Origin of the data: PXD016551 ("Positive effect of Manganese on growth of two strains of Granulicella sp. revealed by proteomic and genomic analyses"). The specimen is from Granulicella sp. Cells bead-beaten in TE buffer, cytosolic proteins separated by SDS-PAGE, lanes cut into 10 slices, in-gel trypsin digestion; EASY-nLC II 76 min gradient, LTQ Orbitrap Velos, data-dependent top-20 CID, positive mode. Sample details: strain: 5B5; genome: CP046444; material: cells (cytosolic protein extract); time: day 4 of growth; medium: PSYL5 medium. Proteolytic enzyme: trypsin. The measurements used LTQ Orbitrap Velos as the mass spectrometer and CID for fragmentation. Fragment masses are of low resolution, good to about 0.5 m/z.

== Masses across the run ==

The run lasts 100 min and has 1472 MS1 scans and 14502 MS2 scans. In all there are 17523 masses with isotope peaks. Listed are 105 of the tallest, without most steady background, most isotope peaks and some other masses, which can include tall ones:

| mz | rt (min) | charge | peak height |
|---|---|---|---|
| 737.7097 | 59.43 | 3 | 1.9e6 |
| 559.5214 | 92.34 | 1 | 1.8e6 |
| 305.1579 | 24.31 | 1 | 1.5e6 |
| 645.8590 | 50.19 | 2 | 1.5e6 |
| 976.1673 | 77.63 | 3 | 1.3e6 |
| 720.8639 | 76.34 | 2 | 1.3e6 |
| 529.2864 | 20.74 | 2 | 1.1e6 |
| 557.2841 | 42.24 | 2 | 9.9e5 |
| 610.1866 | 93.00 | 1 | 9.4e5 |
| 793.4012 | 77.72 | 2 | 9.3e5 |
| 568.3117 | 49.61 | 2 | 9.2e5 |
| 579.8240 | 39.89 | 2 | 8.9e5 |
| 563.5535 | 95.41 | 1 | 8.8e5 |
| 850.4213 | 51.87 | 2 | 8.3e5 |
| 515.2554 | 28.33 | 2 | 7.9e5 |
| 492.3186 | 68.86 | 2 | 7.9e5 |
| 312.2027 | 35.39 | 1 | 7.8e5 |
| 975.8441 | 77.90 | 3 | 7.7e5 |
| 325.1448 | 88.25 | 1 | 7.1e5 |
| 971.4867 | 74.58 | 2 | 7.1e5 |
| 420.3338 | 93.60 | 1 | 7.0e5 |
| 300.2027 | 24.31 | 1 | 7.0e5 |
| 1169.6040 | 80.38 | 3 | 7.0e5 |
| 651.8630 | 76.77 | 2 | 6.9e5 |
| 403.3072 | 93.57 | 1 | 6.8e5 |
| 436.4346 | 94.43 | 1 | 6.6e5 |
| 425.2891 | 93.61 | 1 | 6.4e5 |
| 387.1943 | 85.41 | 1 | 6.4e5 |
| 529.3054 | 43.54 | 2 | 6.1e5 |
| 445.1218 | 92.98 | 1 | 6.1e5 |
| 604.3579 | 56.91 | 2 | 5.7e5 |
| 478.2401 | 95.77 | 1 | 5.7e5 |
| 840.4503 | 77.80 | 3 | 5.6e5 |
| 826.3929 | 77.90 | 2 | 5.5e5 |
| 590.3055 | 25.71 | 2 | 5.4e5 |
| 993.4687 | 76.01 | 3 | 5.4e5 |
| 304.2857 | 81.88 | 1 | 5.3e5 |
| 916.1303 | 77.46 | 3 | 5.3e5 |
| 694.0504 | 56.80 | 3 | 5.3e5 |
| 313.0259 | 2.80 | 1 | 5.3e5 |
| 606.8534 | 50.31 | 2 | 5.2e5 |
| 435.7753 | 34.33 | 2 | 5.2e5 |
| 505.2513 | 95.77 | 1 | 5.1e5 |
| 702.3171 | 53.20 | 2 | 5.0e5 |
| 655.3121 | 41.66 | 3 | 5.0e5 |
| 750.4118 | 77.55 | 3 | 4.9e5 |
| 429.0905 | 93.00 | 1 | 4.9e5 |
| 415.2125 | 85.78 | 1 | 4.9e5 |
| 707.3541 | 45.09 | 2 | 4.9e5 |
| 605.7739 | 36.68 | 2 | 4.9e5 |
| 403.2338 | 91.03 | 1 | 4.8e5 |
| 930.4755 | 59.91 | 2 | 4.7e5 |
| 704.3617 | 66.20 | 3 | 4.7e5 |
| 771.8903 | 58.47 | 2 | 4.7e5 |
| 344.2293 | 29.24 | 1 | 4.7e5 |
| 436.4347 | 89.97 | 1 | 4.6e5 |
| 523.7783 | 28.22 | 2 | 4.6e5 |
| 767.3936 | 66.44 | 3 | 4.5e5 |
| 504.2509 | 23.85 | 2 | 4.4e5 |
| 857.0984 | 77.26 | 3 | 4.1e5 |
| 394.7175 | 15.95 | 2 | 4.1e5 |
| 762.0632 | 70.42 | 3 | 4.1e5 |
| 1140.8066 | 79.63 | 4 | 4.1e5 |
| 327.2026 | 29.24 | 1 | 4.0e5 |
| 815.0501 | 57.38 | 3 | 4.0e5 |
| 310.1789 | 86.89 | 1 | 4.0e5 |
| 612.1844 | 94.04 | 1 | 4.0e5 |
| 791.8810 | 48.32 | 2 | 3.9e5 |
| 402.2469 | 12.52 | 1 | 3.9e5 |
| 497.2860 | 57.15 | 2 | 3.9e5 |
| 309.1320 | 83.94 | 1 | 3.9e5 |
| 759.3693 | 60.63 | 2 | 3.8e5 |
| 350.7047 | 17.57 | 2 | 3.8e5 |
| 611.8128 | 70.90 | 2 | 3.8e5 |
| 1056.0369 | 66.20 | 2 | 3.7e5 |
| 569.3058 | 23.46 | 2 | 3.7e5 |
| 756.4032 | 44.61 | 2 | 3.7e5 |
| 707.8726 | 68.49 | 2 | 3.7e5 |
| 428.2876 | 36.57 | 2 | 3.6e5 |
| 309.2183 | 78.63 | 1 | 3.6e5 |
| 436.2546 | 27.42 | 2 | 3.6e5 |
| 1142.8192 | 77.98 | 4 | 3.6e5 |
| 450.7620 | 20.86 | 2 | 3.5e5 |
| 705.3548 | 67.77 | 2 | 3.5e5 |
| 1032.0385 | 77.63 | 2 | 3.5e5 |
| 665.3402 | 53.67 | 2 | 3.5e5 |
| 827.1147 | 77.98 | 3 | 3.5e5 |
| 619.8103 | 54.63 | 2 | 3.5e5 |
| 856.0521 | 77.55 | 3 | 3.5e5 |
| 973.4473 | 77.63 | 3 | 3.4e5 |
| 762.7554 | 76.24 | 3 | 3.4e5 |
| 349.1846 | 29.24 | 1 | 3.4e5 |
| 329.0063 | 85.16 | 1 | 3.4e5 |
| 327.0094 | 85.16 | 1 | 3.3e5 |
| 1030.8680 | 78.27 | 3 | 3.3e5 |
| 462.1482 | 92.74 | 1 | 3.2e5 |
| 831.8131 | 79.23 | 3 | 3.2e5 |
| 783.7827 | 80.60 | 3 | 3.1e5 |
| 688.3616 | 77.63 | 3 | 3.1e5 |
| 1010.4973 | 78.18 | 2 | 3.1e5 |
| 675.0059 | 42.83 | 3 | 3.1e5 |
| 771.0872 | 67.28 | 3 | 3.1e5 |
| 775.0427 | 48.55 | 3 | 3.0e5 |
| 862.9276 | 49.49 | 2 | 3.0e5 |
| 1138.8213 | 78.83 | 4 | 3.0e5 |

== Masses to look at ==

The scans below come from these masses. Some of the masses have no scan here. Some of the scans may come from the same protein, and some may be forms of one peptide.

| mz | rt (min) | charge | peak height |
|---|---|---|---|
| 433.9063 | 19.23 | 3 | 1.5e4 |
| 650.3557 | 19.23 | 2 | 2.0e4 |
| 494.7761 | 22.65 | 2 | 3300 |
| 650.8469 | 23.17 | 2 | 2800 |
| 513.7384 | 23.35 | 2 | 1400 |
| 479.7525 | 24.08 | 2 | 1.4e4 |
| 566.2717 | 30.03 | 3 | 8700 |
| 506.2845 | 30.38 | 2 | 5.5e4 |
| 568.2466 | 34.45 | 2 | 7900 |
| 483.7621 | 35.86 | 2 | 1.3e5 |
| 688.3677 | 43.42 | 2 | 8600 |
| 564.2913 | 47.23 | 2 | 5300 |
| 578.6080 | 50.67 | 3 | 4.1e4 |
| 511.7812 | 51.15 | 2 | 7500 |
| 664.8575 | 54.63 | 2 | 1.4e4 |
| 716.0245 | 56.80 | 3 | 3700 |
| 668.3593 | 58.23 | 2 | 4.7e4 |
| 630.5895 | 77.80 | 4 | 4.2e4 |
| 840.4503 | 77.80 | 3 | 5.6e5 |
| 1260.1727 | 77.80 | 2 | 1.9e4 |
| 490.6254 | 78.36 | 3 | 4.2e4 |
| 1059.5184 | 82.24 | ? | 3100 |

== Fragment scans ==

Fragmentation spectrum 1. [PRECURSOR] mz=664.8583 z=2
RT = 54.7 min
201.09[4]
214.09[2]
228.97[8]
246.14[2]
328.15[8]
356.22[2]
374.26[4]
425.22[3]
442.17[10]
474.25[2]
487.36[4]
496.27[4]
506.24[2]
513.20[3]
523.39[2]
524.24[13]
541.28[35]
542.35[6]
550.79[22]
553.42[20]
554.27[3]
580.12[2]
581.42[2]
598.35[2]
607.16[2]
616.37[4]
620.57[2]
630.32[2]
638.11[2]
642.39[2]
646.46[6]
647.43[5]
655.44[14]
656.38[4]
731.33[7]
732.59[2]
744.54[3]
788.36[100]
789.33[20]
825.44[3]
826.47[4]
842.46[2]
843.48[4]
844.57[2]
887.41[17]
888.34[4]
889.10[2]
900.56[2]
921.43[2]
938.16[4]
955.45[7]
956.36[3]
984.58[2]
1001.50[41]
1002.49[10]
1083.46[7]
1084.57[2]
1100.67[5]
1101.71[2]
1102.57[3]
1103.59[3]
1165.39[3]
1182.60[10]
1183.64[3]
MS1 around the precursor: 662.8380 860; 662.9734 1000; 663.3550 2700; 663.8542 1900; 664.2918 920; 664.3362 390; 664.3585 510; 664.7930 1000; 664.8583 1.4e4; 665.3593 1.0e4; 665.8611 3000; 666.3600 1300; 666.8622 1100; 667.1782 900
Sequence: DLVNVGDEIQVK
Estimated probability: 0.99
From: Small ribosomal subunit protein bS1 (GRAN_1974, A0A4V1L6B3, Granulicella sibirica)
Fragment ions: 246.14: y2, 374.26: y3, 487.36: y4, 616.37: y5, 731.33: y6, 788.36: y7, 887.41: y8, 1001.50: y9, 1100.67: y10, 550.79: y10^2, 328.15: b3, 442.17: b4, 541.28: b5, 842.46: b8, 955.45: b9, 1083.46: b10, 1182.60: b11, 356.22: y3-H2O, 425.22: b4-NH3, 524.24: b5-NH3, 201.09: a2, 513.20: a5, 542.35: b5 M+1, 789.33: y7 M+1, 888.34: y8 M+1, 956.36: b9 M+1, 1002.49: y9 M+1, 1084.57: b10 M+1, 1101.71: y10 M+1, 1183.64: b11 M+1

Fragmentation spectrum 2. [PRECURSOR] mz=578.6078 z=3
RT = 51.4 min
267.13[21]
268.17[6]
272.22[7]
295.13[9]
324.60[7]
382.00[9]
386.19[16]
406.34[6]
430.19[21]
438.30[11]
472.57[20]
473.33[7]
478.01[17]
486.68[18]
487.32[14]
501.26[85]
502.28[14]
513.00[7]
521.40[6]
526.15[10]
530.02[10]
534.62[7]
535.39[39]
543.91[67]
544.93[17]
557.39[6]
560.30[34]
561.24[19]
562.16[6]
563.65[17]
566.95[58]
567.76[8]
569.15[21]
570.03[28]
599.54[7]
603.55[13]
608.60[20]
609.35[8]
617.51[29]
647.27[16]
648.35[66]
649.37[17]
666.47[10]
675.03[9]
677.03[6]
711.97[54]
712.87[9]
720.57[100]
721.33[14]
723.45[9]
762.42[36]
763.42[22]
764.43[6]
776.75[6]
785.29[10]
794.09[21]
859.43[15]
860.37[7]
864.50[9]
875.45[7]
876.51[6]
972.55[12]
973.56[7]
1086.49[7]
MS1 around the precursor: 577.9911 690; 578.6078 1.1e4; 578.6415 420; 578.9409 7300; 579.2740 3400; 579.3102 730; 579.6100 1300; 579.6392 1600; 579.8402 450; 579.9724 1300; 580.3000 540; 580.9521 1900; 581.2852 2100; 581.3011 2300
Sequence: FFSHQPDLNFDNPR
Estimated probability: 0.99
From: Maltokinase (HDF16_001308, A0A7W7ZBA7, Granulicella aggregans)
Fragment ions: 272.22: y2, 386.19: y3, 501.26: y4, 648.35: y5, 762.42: y6, 875.45: y7, 438.30: y7^2, 677.03: y11^2, 720.57: y12^2, 794.09: y13^2, 295.13: b2, 647.27: b5, 859.43: b7, 430.19: b7^2, 972.55: b8, 1086.49: b9, 543.91: b9^2, 617.51: b10^2, 675.03: b11^2, 267.13: a2, 382.00: y6^2 or b3, 486.68: b8^2 or y8-H2O^2, 608.60: y10^2 or b10-H2O^2, 502.28: y4 M+1, 649.37: y5 M+1, 763.42: y6 M+1, 860.37: b7 M+1, 973.56: b8 M+1

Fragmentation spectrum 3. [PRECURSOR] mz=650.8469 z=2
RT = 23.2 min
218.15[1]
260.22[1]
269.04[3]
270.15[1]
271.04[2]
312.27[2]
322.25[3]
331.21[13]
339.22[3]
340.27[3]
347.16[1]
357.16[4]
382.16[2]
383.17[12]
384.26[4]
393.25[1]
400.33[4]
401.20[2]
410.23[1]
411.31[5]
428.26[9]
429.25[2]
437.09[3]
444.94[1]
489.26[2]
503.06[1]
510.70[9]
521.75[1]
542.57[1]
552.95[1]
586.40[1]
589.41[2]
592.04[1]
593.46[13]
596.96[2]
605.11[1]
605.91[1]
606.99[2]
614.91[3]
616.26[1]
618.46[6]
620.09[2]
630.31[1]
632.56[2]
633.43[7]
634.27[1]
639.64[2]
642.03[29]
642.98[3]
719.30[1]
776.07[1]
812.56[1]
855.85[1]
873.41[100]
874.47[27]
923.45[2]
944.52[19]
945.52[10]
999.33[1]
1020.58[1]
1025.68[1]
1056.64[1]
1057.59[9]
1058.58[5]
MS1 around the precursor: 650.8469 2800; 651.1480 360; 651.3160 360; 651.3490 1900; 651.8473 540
Sequence: N(+0.98)KLAPGTEGGVTR
Estimated probability: 0.95
From: Aconitate hydratase A (GRAN_1958, A0A4Q0T8Z7, Granulicella sibirica)
Fragment ions: 489.26: y5, 618.46: y6, 873.41: y9, 944.52: y10, 1057.59: y11, 593.46: y12^2, 428.26: b4, 339.22: b3-H2O, 411.31: b4-NH3, 400.33: a4, 642.03: prec-H2O^2, 429.25: b4 M+1, 874.47: y9 M+1, 945.52: y10 M+1, 1058.58: y11 M+1

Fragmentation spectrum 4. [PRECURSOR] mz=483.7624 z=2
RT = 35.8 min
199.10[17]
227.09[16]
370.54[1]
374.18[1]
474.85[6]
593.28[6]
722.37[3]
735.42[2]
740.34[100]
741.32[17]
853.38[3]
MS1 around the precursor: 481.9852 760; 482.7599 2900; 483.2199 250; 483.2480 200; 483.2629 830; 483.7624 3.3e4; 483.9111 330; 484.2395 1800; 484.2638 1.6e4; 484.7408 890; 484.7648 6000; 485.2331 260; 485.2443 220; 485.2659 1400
Sequence: IIFTDTEK
Estimated probability: 0.95
From: Maltokinase (HDF16_001308, A0A7W7ZBA7, Granulicella aggregans)
Fragment ions: 593.28: y5, 740.34: y6, 853.38: y7, 227.09: b2, 374.18: b3, 722.37: y6-H2O, 199.10: a2, 474.85: prec-H2O^2, 741.32: y6 M+1

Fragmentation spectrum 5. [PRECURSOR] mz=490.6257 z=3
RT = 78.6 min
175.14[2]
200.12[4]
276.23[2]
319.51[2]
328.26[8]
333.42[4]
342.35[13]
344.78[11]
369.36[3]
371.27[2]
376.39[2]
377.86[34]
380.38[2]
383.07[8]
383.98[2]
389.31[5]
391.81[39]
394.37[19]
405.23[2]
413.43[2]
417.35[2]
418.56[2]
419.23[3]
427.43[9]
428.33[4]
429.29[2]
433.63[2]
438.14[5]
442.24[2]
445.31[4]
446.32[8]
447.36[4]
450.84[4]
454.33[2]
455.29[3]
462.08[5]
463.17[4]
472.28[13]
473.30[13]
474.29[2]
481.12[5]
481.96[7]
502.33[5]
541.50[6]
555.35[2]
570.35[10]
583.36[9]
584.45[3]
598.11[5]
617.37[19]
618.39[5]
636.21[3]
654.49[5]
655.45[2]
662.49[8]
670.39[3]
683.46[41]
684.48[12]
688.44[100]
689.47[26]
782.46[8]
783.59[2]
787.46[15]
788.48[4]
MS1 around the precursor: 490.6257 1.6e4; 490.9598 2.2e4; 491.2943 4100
Sequence: AR(+14.02)RLTAVDANLAGK
Estimated probability: 0.45
Competing matches: ARR(+14.02)LTAVDANLAGK 0.45
These differ only in where the modification sits.
From: Maltokinase (HDF16_001308, A0A7W7ZBA7, Granulicella aggregans)
Fragment ions (first sequence): 502.33: y5, 688.44: y7, 344.78: y7^2, 787.46: y8, 394.37: y8^2, 683.46: b6, 342.35: b6^2, 782.46: b7, 391.81: b7^2, 684.48: b6 M+1, 689.47: y7 M+1, 783.59: b7 M+1, 788.48: y8 M+1

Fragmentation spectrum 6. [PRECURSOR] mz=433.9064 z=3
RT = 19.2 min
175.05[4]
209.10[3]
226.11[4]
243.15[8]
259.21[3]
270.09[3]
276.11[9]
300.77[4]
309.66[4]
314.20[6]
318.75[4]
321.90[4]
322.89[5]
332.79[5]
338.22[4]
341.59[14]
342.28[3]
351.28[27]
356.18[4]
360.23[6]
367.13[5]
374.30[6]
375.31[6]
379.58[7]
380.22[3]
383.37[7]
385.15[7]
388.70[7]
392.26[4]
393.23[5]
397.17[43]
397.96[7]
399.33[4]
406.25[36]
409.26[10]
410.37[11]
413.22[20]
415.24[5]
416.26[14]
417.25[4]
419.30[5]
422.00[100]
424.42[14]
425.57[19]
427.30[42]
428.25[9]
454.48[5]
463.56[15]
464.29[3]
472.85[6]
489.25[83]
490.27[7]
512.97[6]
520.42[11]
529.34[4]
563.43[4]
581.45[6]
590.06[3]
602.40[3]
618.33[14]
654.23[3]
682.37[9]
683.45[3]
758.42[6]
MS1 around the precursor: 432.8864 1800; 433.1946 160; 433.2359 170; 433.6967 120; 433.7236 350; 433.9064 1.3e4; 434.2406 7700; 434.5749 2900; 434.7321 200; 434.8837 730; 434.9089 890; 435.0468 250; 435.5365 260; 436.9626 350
Sequence: NKLAPGTEGGVTR
Estimated probability: 0.99
From: Aconitate hydratase A (GRAN_1958, A0A4Q0T8Z7, Granulicella sibirica)
Fragment ions: 175.05: y1, 276.11: y2, 375.31: y3, 489.25: y5, 618.33: y6, 309.66: y6^2, 360.23: y7^2, 388.70: y8^2, 529.34: y11^2, 243.15: b2, 356.18: b3, 427.30: b4, 682.37: b7, 341.59: b7^2, 406.25: b8^2, 463.56: b10^2, 415.24: y4-NH3, 351.28: y7-H2O^2, 520.42: y11-H2O^2, 226.11: b2-NH3, 338.22: b3-H2O, 409.26: b4-H2O, 397.17: b8-H2O^2, 428.25: b4 M+1, 490.27: y5 M+1, 683.45: b7 M+1

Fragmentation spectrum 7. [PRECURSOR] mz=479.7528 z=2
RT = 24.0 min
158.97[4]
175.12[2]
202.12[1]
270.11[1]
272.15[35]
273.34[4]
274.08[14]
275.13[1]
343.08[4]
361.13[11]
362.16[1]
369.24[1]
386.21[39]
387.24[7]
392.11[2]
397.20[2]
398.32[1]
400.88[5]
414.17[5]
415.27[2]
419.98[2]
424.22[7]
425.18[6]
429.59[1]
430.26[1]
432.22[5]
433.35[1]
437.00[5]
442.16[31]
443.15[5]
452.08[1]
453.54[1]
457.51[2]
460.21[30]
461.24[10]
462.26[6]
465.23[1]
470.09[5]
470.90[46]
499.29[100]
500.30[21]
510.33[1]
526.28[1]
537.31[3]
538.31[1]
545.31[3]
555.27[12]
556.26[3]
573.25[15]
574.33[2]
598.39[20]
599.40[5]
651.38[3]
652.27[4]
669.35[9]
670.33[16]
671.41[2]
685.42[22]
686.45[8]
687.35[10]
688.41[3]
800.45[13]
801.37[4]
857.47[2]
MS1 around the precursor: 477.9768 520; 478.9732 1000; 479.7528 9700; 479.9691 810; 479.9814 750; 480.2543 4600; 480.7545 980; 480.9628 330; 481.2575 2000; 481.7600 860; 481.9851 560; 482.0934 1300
Sequence: TGDSVLNPR
Estimated probability: 0.99
From: Elongation factor G (fusA, A0A7W7ZAA4, Granulicella aggregans)
Fragment ions: 175.12: y1, 272.15: y2, 386.21: y3, 499.29: y4, 598.39: y5, 685.42: y6, 800.45: y7, 400.88: y7^2, 158.97: b2, 274.08: b3, 361.13: b4, 460.21: b5, 573.25: b6, 687.35: b7, 343.08: b4-H2O, 442.16: b5-H2O, 555.27: b6-H2O, 669.35: b7-H2O, 670.33: b7-NH3, 432.22: a5, 545.31: a6, 470.90: prec-H2O^2, 362.16: b4 M+1, 387.24: y3 M+1, 443.15: b5-H2O M+1, 461.24: b5 M+1, 500.30: y4 M+1, 574.33: b6 M+1, 599.40: y5 M+1, 671.41: b7-NH3 M+1, 686.45: y6 M+1, 688.41: b7 M+1, 801.37: y7 M+1

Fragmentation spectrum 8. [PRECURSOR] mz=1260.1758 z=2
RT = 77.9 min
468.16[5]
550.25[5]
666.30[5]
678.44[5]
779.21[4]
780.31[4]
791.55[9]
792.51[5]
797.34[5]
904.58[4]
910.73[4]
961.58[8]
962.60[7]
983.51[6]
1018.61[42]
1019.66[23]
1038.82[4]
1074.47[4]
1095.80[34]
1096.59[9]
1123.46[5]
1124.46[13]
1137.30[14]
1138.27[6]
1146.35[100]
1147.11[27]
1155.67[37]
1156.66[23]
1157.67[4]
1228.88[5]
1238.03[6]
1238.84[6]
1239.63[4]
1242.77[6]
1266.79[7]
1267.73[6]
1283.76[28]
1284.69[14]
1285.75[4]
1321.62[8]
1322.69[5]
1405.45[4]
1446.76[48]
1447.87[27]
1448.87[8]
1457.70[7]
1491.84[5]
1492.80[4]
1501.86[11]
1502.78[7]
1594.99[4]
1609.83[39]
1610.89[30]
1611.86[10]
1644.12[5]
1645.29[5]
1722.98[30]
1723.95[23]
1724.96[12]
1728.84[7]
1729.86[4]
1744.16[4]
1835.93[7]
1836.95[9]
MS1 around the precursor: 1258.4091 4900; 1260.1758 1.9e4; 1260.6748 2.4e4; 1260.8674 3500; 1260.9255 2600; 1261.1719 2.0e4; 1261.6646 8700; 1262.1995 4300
Sequence: IDTPQEILYYQHGGILQYVLR
Estimated probability: 0.99
From: Aconitate hydratase A (GRAN_1958, A0A4Q0T8Z7, Granulicella sibirica)
Fragment ions: 550.25: y4, 678.44: y5, 791.55: y6, 904.58: y7, 961.58: y8, 1018.61: y9, 1155.67: y10, 1283.76: y11, 1446.76: y12, 1609.83: y13, 1722.98: y14, 1835.93: y15, 1095.80: y18^2, 1146.35: y19^2, 797.34: b7, 1501.86: b12, 1728.84: b15, 1266.79: y11-NH3, 1137.30: y19-H2O^2, 666.30: b6-H2O, 792.51: y6 M+1, 1019.66: y9 M+1, 1156.66: y10 M+1, 1267.73: y11-NH3 M+1, 1284.69: y11 M+1, 1447.87: y12 M+1, 1502.78: b12 M+1, 1610.89: y13 M+1, 1723.95: y14 M+1, 1729.86: b15 M+1, 1836.95: y15 M+1

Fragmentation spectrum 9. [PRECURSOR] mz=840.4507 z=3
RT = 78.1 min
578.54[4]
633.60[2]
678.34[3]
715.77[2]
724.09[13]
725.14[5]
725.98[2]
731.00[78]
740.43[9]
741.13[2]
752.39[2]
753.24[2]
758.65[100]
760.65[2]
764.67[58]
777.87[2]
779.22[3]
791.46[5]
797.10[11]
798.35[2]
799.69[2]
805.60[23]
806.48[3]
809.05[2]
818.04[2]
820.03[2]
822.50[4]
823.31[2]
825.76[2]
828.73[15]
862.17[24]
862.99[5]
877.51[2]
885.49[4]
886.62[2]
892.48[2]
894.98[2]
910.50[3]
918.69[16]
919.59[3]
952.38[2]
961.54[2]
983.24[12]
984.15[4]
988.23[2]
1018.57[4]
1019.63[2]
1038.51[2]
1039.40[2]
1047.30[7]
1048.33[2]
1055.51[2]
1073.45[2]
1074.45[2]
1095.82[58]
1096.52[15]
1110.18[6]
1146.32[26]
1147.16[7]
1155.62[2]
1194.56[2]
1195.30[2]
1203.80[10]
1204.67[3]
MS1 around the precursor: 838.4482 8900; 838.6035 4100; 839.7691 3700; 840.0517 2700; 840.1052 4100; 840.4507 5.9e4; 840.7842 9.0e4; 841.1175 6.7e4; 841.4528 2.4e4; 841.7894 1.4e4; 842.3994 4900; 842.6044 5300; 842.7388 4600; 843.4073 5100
Same neutral mass as scan 8, in a different charge state and at about the same time. The peaks in common include scan 8's y5, y6, y9, y18^2 and y19^2.
Sequence: IDTPQEILYYQHGGILQYVLR
Estimated probability: 0.99
From: Aconitate hydratase A (GRAN_1958, A0A4Q0T8Z7, Granulicella sibirica)
Fragment ions: 678.34: y5, 791.46: y6, 1018.57: y9, 578.54: y10^2, 724.09: y12^2, 805.60: y13^2, 862.17: y14^2, 918.69: y15^2, 983.24: y16^2, 1095.82: y18^2, 731.00: y18^3, 1146.32: y19^2, 764.67: y19^3, 1203.80: y20^2, 910.50: b8, 758.65: y19-H2O^3, 1019.63: y9 M+1

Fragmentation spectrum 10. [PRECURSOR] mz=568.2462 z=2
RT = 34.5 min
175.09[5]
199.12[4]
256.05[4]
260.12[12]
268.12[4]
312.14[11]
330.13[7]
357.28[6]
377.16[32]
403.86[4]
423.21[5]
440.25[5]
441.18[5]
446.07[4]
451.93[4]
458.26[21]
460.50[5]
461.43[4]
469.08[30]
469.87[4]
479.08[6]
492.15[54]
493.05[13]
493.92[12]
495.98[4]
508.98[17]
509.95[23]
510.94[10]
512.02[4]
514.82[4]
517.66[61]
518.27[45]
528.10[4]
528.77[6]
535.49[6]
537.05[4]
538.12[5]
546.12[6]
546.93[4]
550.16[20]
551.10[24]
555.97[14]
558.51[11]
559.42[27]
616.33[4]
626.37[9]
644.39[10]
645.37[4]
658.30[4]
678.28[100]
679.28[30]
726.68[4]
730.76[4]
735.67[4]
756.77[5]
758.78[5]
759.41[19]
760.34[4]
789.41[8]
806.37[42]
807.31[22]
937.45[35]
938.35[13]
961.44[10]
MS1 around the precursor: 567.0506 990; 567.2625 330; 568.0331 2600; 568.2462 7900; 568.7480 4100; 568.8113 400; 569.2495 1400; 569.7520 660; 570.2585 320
Sequence: TPMQWN(+0.98)SDR
Estimated probability: 0.99
From: Maltokinase (HDF16_001308, A0A7W7ZBA7, Granulicella aggregans)
Fragment ions: 175.09: y1, 377.16: y3, 492.15: y4, 678.28: y5, 806.37: y6, 403.86: y6^2, 937.45: y7, 517.66: y8^2, 199.12: b2, 330.13: b3, 458.26: b4, 644.39: b5, 759.41: b6, 961.44: b8, 789.41: y6-NH3, 508.98: y8-H2O^2, 312.14: b3-H2O, 440.25: b4-H2O, 626.37: b5-H2O, 616.33: a5, 559.42: prec-H2O^2, 493.05: y4 M+1, 645.37: b5 M+1, 679.28: y5 M+1, 760.34: b6 M+1, 807.31: y6 M+1, 938.35: y7 M+1

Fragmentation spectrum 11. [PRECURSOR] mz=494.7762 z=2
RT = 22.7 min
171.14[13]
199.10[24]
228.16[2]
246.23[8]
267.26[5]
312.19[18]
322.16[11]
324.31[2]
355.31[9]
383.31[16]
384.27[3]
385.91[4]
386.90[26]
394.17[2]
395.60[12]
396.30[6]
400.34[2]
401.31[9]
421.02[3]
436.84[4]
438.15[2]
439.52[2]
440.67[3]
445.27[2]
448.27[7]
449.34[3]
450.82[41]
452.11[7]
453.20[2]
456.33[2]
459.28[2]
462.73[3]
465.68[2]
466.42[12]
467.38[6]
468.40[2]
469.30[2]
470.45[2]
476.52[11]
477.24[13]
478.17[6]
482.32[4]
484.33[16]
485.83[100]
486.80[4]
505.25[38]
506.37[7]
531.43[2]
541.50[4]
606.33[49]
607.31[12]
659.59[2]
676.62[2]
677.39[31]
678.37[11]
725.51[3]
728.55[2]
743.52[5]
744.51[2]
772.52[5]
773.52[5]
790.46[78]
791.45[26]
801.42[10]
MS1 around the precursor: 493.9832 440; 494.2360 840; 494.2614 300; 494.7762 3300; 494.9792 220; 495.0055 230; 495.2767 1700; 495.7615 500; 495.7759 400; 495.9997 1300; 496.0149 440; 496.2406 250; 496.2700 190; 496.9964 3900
Sequence: VVIATGSDAR
Estimated probability: 0.99
From: Dihydrolipoyl dehydrogenase (GRAN_1815, A0A4Q0T452, Granulicella sibirica)
Fragment ions: 246.23: y2, 448.27: y4, 505.25: y5, 606.33: y6, 677.39: y7, 790.46: y8, 445.27: y9^2, 199.10: b2, 312.19: b3, 383.31: b4, 484.33: b5, 541.50: b6, 743.52: b8, 228.16: y2-H2O, 772.52: y8-H2O, 386.90: y8-H2O^2, 466.42: b5-H2O, 725.51: b8-H2O, 171.14: a2, 355.31: a4, 456.33: a5, 485.83: prec-H2O^2, 384.27: b4 M+1, 506.37: y5 M+1, 607.31: y6 M+1, 678.37: y7 M+1, 744.51: b8 M+1, 791.45: y8 M+1

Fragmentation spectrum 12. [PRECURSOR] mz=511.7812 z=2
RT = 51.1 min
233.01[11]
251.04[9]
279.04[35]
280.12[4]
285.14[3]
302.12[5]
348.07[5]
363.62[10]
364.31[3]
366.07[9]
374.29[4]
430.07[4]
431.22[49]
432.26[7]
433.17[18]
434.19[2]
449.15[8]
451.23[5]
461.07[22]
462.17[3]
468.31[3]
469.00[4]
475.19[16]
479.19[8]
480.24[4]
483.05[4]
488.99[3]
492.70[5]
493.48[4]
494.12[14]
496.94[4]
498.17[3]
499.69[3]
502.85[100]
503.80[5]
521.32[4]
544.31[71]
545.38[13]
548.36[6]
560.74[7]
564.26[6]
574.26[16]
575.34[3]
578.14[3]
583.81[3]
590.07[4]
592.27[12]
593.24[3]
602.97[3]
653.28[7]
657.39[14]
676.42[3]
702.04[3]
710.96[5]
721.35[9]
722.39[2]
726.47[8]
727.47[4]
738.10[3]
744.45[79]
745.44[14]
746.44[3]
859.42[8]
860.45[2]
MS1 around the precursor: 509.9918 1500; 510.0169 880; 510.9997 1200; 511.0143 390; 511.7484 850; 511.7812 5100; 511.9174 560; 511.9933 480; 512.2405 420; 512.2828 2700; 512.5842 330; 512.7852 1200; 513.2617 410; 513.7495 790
Sequence: YDSILGNLK
Estimated probability: 0.99
From: Glyceraldehyde-3-phosphate dehydrogenase (GRAN_2785, A0A4Q0T1T0, Granulicella sibirica)
Fragment ions: 374.29: y3, 431.22: y4, 544.31: y5, 657.39: y6, 744.45: y7, 859.42: y8, 279.04: b2, 366.07: b3, 479.19: b4, 592.27: b5, 726.47: y7-H2O, 348.07: b3-H2O, 461.07: b4-H2O, 574.26: b5-H2O, 251.04: a2, 451.23: a4, 564.26: a5, 502.85: prec-H2O^2, 432.26: y4 M+1, 462.17: b4-H2O M+1, 545.38: y5 M+1, 575.34: b5-H2O M+1, 593.24: b5 M+1, 745.44: y7 M+1, 860.45: y8 M+1

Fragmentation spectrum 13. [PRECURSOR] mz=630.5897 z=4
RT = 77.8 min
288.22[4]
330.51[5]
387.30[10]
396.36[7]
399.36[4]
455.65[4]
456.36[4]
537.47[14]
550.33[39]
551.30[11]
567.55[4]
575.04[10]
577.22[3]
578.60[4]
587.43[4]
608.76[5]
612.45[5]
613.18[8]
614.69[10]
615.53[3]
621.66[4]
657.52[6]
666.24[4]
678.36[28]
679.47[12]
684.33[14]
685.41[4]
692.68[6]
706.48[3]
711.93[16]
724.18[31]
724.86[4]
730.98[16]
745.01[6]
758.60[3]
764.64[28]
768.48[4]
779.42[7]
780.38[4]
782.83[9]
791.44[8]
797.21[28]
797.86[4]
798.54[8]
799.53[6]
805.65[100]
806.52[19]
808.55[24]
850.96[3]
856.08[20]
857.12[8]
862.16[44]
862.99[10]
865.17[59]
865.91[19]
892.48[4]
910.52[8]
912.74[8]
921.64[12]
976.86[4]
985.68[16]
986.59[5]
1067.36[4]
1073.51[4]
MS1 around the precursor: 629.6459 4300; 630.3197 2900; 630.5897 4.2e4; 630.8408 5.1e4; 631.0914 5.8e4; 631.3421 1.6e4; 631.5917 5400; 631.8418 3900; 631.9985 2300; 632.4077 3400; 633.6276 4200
The same neutral mass as scan 9, in a different charge state and at about the same time. Shared peaks include that scan's b8, y5, y6, y12^2, y13^2, y14^2, y18^3 and y19^3.
Sequence: IDTPQEILYYQHGGILQYVLR
Estimated probability: 0.99
From: Aconitate hydratase A (GRAN_1958, A0A4Q0T8Z7, Granulicella sibirica)
Fragment ions: 288.22: y2, 387.30: y3, 550.33: y4, 678.36: y5, 791.44: y6, 724.18: y12^2, 805.65: y13^2, 862.16: y14^2, 575.04: y14^3, 730.98: y18^3, 764.64: y19^3, 684.33: b6, 910.52: b8, 1073.51: b9, 808.55: b14^2, 865.17: b15^2, 921.64: b16^2, 985.68: b17^2, 779.42: b7-H2O, 892.48: b8-H2O, 856.08: b15-H2O^2, 537.47: y13^3 or b9^2, 551.30: y4 M+1, 679.47: y5 M+1, 685.41: b6 M+1

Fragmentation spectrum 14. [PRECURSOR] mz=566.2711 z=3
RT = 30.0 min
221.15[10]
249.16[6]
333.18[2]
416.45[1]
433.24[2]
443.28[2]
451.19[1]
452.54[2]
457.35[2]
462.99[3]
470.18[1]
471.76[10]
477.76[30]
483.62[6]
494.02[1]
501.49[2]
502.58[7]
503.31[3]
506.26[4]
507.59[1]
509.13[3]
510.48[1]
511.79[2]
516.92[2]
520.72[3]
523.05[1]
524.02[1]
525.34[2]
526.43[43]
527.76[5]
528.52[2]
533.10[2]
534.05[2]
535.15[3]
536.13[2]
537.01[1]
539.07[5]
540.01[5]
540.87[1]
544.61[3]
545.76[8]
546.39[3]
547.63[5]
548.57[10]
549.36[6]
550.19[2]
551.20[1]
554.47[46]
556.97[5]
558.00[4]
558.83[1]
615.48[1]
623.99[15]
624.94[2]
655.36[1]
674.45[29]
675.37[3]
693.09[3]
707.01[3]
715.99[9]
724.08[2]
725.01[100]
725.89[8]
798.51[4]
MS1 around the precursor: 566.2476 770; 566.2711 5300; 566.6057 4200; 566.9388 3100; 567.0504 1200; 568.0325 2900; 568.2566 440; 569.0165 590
Sequence: TFTTLETM(+15.99)TNAHSAR
Estimated probability: 0.99
From: Glucose-6-phosphate isomerase (pgi, A0A4Q0SZV3, Granulicella sibirica)
Fragment ions: 623.99: y11^2, 725.01: y13^2, 798.51: y14^2, 249.16: b2, 715.99: y13-H2O^2, 477.76: y13-H2O^3, 221.15: a2

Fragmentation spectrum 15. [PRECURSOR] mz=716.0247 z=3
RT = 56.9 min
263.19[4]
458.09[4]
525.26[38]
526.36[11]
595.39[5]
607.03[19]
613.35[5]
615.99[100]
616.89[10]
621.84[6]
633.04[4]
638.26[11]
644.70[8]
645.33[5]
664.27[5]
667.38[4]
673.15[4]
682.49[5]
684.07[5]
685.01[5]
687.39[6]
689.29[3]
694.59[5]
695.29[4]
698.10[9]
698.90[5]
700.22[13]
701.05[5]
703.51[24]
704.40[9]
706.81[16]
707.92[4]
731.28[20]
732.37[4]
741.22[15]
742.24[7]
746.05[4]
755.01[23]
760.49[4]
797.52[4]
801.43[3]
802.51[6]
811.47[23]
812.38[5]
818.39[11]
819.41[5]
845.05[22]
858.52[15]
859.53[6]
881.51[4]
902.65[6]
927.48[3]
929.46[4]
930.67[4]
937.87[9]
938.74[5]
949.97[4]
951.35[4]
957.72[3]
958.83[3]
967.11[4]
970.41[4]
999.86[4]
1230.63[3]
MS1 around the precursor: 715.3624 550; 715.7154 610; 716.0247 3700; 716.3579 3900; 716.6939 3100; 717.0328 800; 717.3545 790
Sequence: GGLE(+14.02)PAAMYQGQAGYLPGVPR
Estimated probability: 0.35
From: Beta-glucosidase (HDF16_004590, A0A7W7ZIK3, Granulicella aggregans), if the peptide is right
Fragment ions: 525.26: y5, 638.26: y6, 801.43: y7, 858.52: y8, 929.46: y9, 621.84: y12^2, 703.51: y13^2, 741.22: b8, 644.70: b13^2, 755.01: b15^2, 811.47: b16^2, 937.87: b19^2, 526.36: y5 M+1, 742.24: b8 M+1, 859.53: y8 M+1

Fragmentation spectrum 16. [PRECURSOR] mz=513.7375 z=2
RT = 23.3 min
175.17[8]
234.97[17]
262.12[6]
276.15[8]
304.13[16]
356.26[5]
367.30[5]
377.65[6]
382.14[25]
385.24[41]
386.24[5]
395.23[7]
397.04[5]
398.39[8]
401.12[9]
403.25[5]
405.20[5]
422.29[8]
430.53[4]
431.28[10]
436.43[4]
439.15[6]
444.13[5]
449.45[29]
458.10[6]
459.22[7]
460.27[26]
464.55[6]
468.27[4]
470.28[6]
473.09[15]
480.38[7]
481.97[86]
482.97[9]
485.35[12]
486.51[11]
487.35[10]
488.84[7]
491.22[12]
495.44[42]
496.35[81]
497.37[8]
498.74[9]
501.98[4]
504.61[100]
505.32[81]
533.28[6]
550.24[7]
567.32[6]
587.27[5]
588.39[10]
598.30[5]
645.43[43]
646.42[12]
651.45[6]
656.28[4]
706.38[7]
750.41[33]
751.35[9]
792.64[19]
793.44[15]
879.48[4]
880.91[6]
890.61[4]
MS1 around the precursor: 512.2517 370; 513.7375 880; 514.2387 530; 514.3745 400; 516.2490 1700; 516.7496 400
Sequence: M(+15.99)SFGQGVER
Estimated probability: 0.99
From: Large ribosomal subunit protein bL19 (rplS, A0A4V1L588, Granulicella sibirica)
Fragment ions: 175.17: y1, 304.13: y2, 403.25: y3, 460.27: y4, 588.39: y5, 645.43: y6, 792.64: y7, 879.48: y8, 234.97: b2, 382.14: b3, 439.15: b4, 567.32: b5, 385.24: y3-H2O, 550.24: b5-NH3, 706.38: b7-NH3, 504.61: prec-H2O^2, 646.42: y6 M+1

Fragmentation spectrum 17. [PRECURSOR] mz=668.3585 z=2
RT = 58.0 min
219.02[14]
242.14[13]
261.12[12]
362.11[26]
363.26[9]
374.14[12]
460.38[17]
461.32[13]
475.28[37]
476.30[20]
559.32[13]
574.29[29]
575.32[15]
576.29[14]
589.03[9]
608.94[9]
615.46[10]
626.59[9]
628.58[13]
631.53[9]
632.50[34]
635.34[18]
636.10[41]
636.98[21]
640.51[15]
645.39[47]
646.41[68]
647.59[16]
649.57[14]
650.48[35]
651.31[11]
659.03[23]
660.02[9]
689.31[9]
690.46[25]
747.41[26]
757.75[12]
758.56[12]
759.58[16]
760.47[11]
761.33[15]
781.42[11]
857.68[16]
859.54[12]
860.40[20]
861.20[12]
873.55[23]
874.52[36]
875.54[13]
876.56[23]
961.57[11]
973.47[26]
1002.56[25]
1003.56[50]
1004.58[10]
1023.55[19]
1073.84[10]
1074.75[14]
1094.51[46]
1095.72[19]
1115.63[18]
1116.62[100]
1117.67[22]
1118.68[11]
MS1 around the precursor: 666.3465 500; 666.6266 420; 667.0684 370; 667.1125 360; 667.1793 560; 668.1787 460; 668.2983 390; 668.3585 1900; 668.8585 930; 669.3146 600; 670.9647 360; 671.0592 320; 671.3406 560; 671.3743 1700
Sequence: no reliable match

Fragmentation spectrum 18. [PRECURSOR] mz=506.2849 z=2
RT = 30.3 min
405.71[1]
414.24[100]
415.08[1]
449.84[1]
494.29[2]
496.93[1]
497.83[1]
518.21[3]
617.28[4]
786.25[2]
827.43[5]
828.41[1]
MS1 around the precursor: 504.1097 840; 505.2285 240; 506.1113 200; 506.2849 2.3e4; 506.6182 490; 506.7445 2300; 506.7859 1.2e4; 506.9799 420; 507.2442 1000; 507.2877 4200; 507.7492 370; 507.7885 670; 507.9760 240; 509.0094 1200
Sequence: LAPLVDNNR
Estimated probability: 0.90
From: Maltokinase (HDF16_001308, A0A7W7ZBA7, Granulicella aggregans)
Fragment ions: 518.21: y4, 617.28: y5, 827.43: y7, 414.24: y7^2, 494.29: b5, 828.41: y7 M+1

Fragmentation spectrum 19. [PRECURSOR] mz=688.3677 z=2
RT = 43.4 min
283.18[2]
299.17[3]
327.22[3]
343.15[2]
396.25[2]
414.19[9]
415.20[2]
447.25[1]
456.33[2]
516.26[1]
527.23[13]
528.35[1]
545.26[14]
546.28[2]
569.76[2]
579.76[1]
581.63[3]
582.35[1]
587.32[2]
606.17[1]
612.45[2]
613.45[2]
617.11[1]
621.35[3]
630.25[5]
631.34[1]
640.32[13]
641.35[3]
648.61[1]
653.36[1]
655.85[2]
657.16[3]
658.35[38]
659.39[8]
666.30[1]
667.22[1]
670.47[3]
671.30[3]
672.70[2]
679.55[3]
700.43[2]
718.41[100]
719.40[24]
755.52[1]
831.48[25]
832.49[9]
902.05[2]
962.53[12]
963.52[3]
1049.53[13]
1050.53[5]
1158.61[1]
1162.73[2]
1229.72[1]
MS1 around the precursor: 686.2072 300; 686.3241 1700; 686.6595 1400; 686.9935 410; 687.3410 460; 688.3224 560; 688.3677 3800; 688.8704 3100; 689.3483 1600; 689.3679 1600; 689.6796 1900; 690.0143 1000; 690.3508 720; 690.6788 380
Sequence: AAALSMIPSSTGAAK
Estimated probability: 0.99
From: Glyceraldehyde-3-phosphate dehydrogenase (GRAN_2785, A0A4Q0T1T0, Granulicella sibirica)
Fragment ions: 447.25: y5, 621.35: y7, 718.41: y8, 831.48: y9, 962.53: y10, 1049.53: y11, 327.22: b4, 414.19: b5, 545.26: b6, 658.35: b7, 1158.61: b13, 700.43: y8-H2O, 527.23: b6-H2O, 640.32: b7-H2O, 299.17: a4, 679.55: prec-H2O^2, 415.20: b5 M+1, 528.35: b6-H2O M+1, 546.28: b6 M+1, 659.39: b7 M+1, 719.40: y8 M+1, 832.49: y9 M+1, 963.52: y10 M+1, 1050.53: y11 M+1

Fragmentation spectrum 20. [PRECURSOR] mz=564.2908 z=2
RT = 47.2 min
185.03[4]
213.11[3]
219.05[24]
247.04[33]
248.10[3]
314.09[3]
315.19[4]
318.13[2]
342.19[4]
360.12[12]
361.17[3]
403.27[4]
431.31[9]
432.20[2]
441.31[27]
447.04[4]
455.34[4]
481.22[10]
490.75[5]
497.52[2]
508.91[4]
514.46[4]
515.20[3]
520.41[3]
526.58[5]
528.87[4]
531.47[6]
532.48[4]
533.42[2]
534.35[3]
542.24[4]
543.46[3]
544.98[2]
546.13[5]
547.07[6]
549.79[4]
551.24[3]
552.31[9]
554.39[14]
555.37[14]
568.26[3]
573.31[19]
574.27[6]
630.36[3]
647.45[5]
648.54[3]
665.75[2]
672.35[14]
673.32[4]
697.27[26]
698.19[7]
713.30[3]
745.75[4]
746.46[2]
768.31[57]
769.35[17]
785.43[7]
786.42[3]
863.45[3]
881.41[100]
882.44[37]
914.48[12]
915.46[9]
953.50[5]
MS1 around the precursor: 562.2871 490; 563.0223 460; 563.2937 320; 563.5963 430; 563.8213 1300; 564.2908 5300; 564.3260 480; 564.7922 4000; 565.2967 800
Sequence: FVIAESYE(+14.02)R
Estimated probability: 0.90
From: Aconitate hydratase A (GRAN_1958, A0A4Q0T8Z7, Granulicella sibirica)
Fragment ions: 318.13: y2, 481.22: y3, 568.26: y4, 697.27: y5, 768.31: y6, 881.41: y7, 441.31: y7^2, 490.75: y8^2, 247.04: b2, 360.12: b3, 431.31: b4, 647.45: b6, 953.50: b8, 551.24: y4-NH3, 863.45: y7-H2O, 342.19: b3-H2O, 542.24: b5-H2O, 219.05: a2, 403.27: a4, 555.37: prec-H2O^2, 361.17: b3 M+1, 432.20: b4 M+1, 698.19: y5 M+1, 769.35: y6 M+1, 882.44: y7 M+1

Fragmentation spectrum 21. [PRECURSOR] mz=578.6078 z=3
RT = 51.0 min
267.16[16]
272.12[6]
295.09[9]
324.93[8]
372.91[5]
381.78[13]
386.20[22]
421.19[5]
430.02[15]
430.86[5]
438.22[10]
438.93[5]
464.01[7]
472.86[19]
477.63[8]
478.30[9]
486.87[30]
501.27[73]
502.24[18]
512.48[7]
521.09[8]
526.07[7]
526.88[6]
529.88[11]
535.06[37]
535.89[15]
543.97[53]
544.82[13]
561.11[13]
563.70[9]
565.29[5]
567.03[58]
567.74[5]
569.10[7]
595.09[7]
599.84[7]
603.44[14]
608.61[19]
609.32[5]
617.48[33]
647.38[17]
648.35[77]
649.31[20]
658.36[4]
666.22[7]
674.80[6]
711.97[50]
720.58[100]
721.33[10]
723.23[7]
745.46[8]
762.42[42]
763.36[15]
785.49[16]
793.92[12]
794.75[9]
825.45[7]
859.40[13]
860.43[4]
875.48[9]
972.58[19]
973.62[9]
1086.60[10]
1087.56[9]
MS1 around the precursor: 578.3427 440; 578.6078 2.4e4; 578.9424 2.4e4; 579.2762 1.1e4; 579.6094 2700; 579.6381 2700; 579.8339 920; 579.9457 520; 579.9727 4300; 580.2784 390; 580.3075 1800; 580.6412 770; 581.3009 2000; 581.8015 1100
The same precursor as scan 2 and at about the same time. The peaks in common include that scan's y3, y4, y5, y6, y7, y7^2, y12^2 and y13^2.
Sequence: FFSHQPDLNFDNPR
Estimated probability: 0.99
From: Maltokinase (HDF16_001308, A0A7W7ZBA7, Granulicella aggregans)
Fragment ions: 272.12: y2, 386.20: y3, 501.27: y4, 648.35: y5, 762.42: y6, 381.78: y6^2, 875.48: y7, 438.22: y7^2, 720.58: y12^2, 793.92: y13^2, 529.88: y13^3, 295.09: b2, 647.38: b5, 859.40: b7, 972.58: b8, 486.87: b8^2, 1086.60: b9, 543.97: b9^2, 617.48: b10^2, 674.80: b11^2, 421.19: b7-H2O^2, 267.16: a2, 608.61: y10^2 or b10-H2O^2, 502.24: y4 M+1, 649.31: y5 M+1, 763.36: y6 M+1, 860.43: b7 M+1, 973.62: b8 M+1

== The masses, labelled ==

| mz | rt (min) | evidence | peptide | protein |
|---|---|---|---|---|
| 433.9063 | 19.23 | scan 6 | NKLAPGTEGGVTR | Aconitate hydratase A (A0A4Q0T8Z7) |
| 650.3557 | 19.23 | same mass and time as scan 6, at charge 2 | NKLAPGTEGGVTR | Aconitate hydratase A (A0A4Q0T8Z7) |
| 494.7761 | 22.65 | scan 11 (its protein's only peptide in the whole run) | VVIATGSDAR | Dihydrolipoyl dehydrogenase (A0A4Q0T452) (rests on one peptide) |
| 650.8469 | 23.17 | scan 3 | N(+0.98)KLAPGTEGGVTR | Aconitate hydratase A (A0A4Q0T8Z7) |
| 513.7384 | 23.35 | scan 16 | M(+15.99)SFGQGVER | rplS |
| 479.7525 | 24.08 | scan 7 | TGDSVLNPR | fusA |
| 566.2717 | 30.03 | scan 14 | TFTTLETM(+15.99)TNAHSAR | pgi |
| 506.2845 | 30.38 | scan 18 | LAPLVDNNR | Maltokinase (A0A7W7ZBA7) |
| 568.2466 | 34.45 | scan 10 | TPMQWN(+0.98)SDR | Maltokinase (A0A7W7ZBA7) |
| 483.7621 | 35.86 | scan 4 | IIFTDTEK | Maltokinase (A0A7W7ZBA7) |
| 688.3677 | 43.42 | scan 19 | AAALSMIPSSTGAAK | Glyceraldehyde-3-phosphate dehydrogenase (A0A4Q0T1T0) |
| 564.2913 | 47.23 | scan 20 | FVIAESYE(+14.02)R | Aconitate hydratase A (A0A4Q0T8Z7) |
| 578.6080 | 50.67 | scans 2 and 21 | FFSHQPDLNFDNPR | Maltokinase (A0A7W7ZBA7) |
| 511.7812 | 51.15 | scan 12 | YDSILGNLK | Glyceraldehyde-3-phosphate dehydrogenase (A0A4Q0T1T0) |
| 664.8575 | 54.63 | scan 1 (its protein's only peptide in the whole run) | DLVNVGDEIQVK | Small ribosomal subunit protein bS1 (A0A4V1L6B3) (rests on one peptide) |
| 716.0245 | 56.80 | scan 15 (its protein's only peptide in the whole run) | GGLE(+14.02)PAAMYQGQAGYLPGVPR (only a guess) | Beta-glucosidase (A0A7W7ZIK3), if the peptide is right (rests on one peptide) |
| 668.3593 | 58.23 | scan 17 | unlabelled | - |
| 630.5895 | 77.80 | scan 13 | IDTPQEILYYQHGGILQYVLR | Aconitate hydratase A (A0A4Q0T8Z7) |
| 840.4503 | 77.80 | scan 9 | IDTPQEILYYQHGGILQYVLR | Aconitate hydratase A (A0A4Q0T8Z7) |
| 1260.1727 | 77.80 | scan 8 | IDTPQEILYYQHGGILQYVLR | Aconitate hydratase A (A0A4Q0T8Z7) |
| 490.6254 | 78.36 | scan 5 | AR(+14.02)RLTAVDANLAGK (site uncertain) | Maltokinase (A0A7W7ZBA7) |
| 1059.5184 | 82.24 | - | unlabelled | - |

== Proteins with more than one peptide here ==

- Scans 2, 4, 5, 10, 18 and 21: 5 peptides of Maltokinase (HDF16_001308, A0A7W7ZBA7, Granulicella aggregans). These scans cover residues 148-155, 172-185, 351-359, 400-408 and 964-977 of its 1130 residues.
- Scans 3, 6, 8, 9, 13 and 20: 3 peptides of Aconitate hydratase A (GRAN_1958, A0A4Q0T8Z7, Granulicella sibirica). These scans cover residues 791-803, 855-863 and 939-959 of its 965 residues.
- Scans 12 and 19: 2 peptides of Glyceraldehyde-3-phosphate dehydrogenase (GRAN_2785, A0A4Q0T1T0, Granulicella sibirica). These scans cover residues 47-55 and 200-214 of its 336 residues.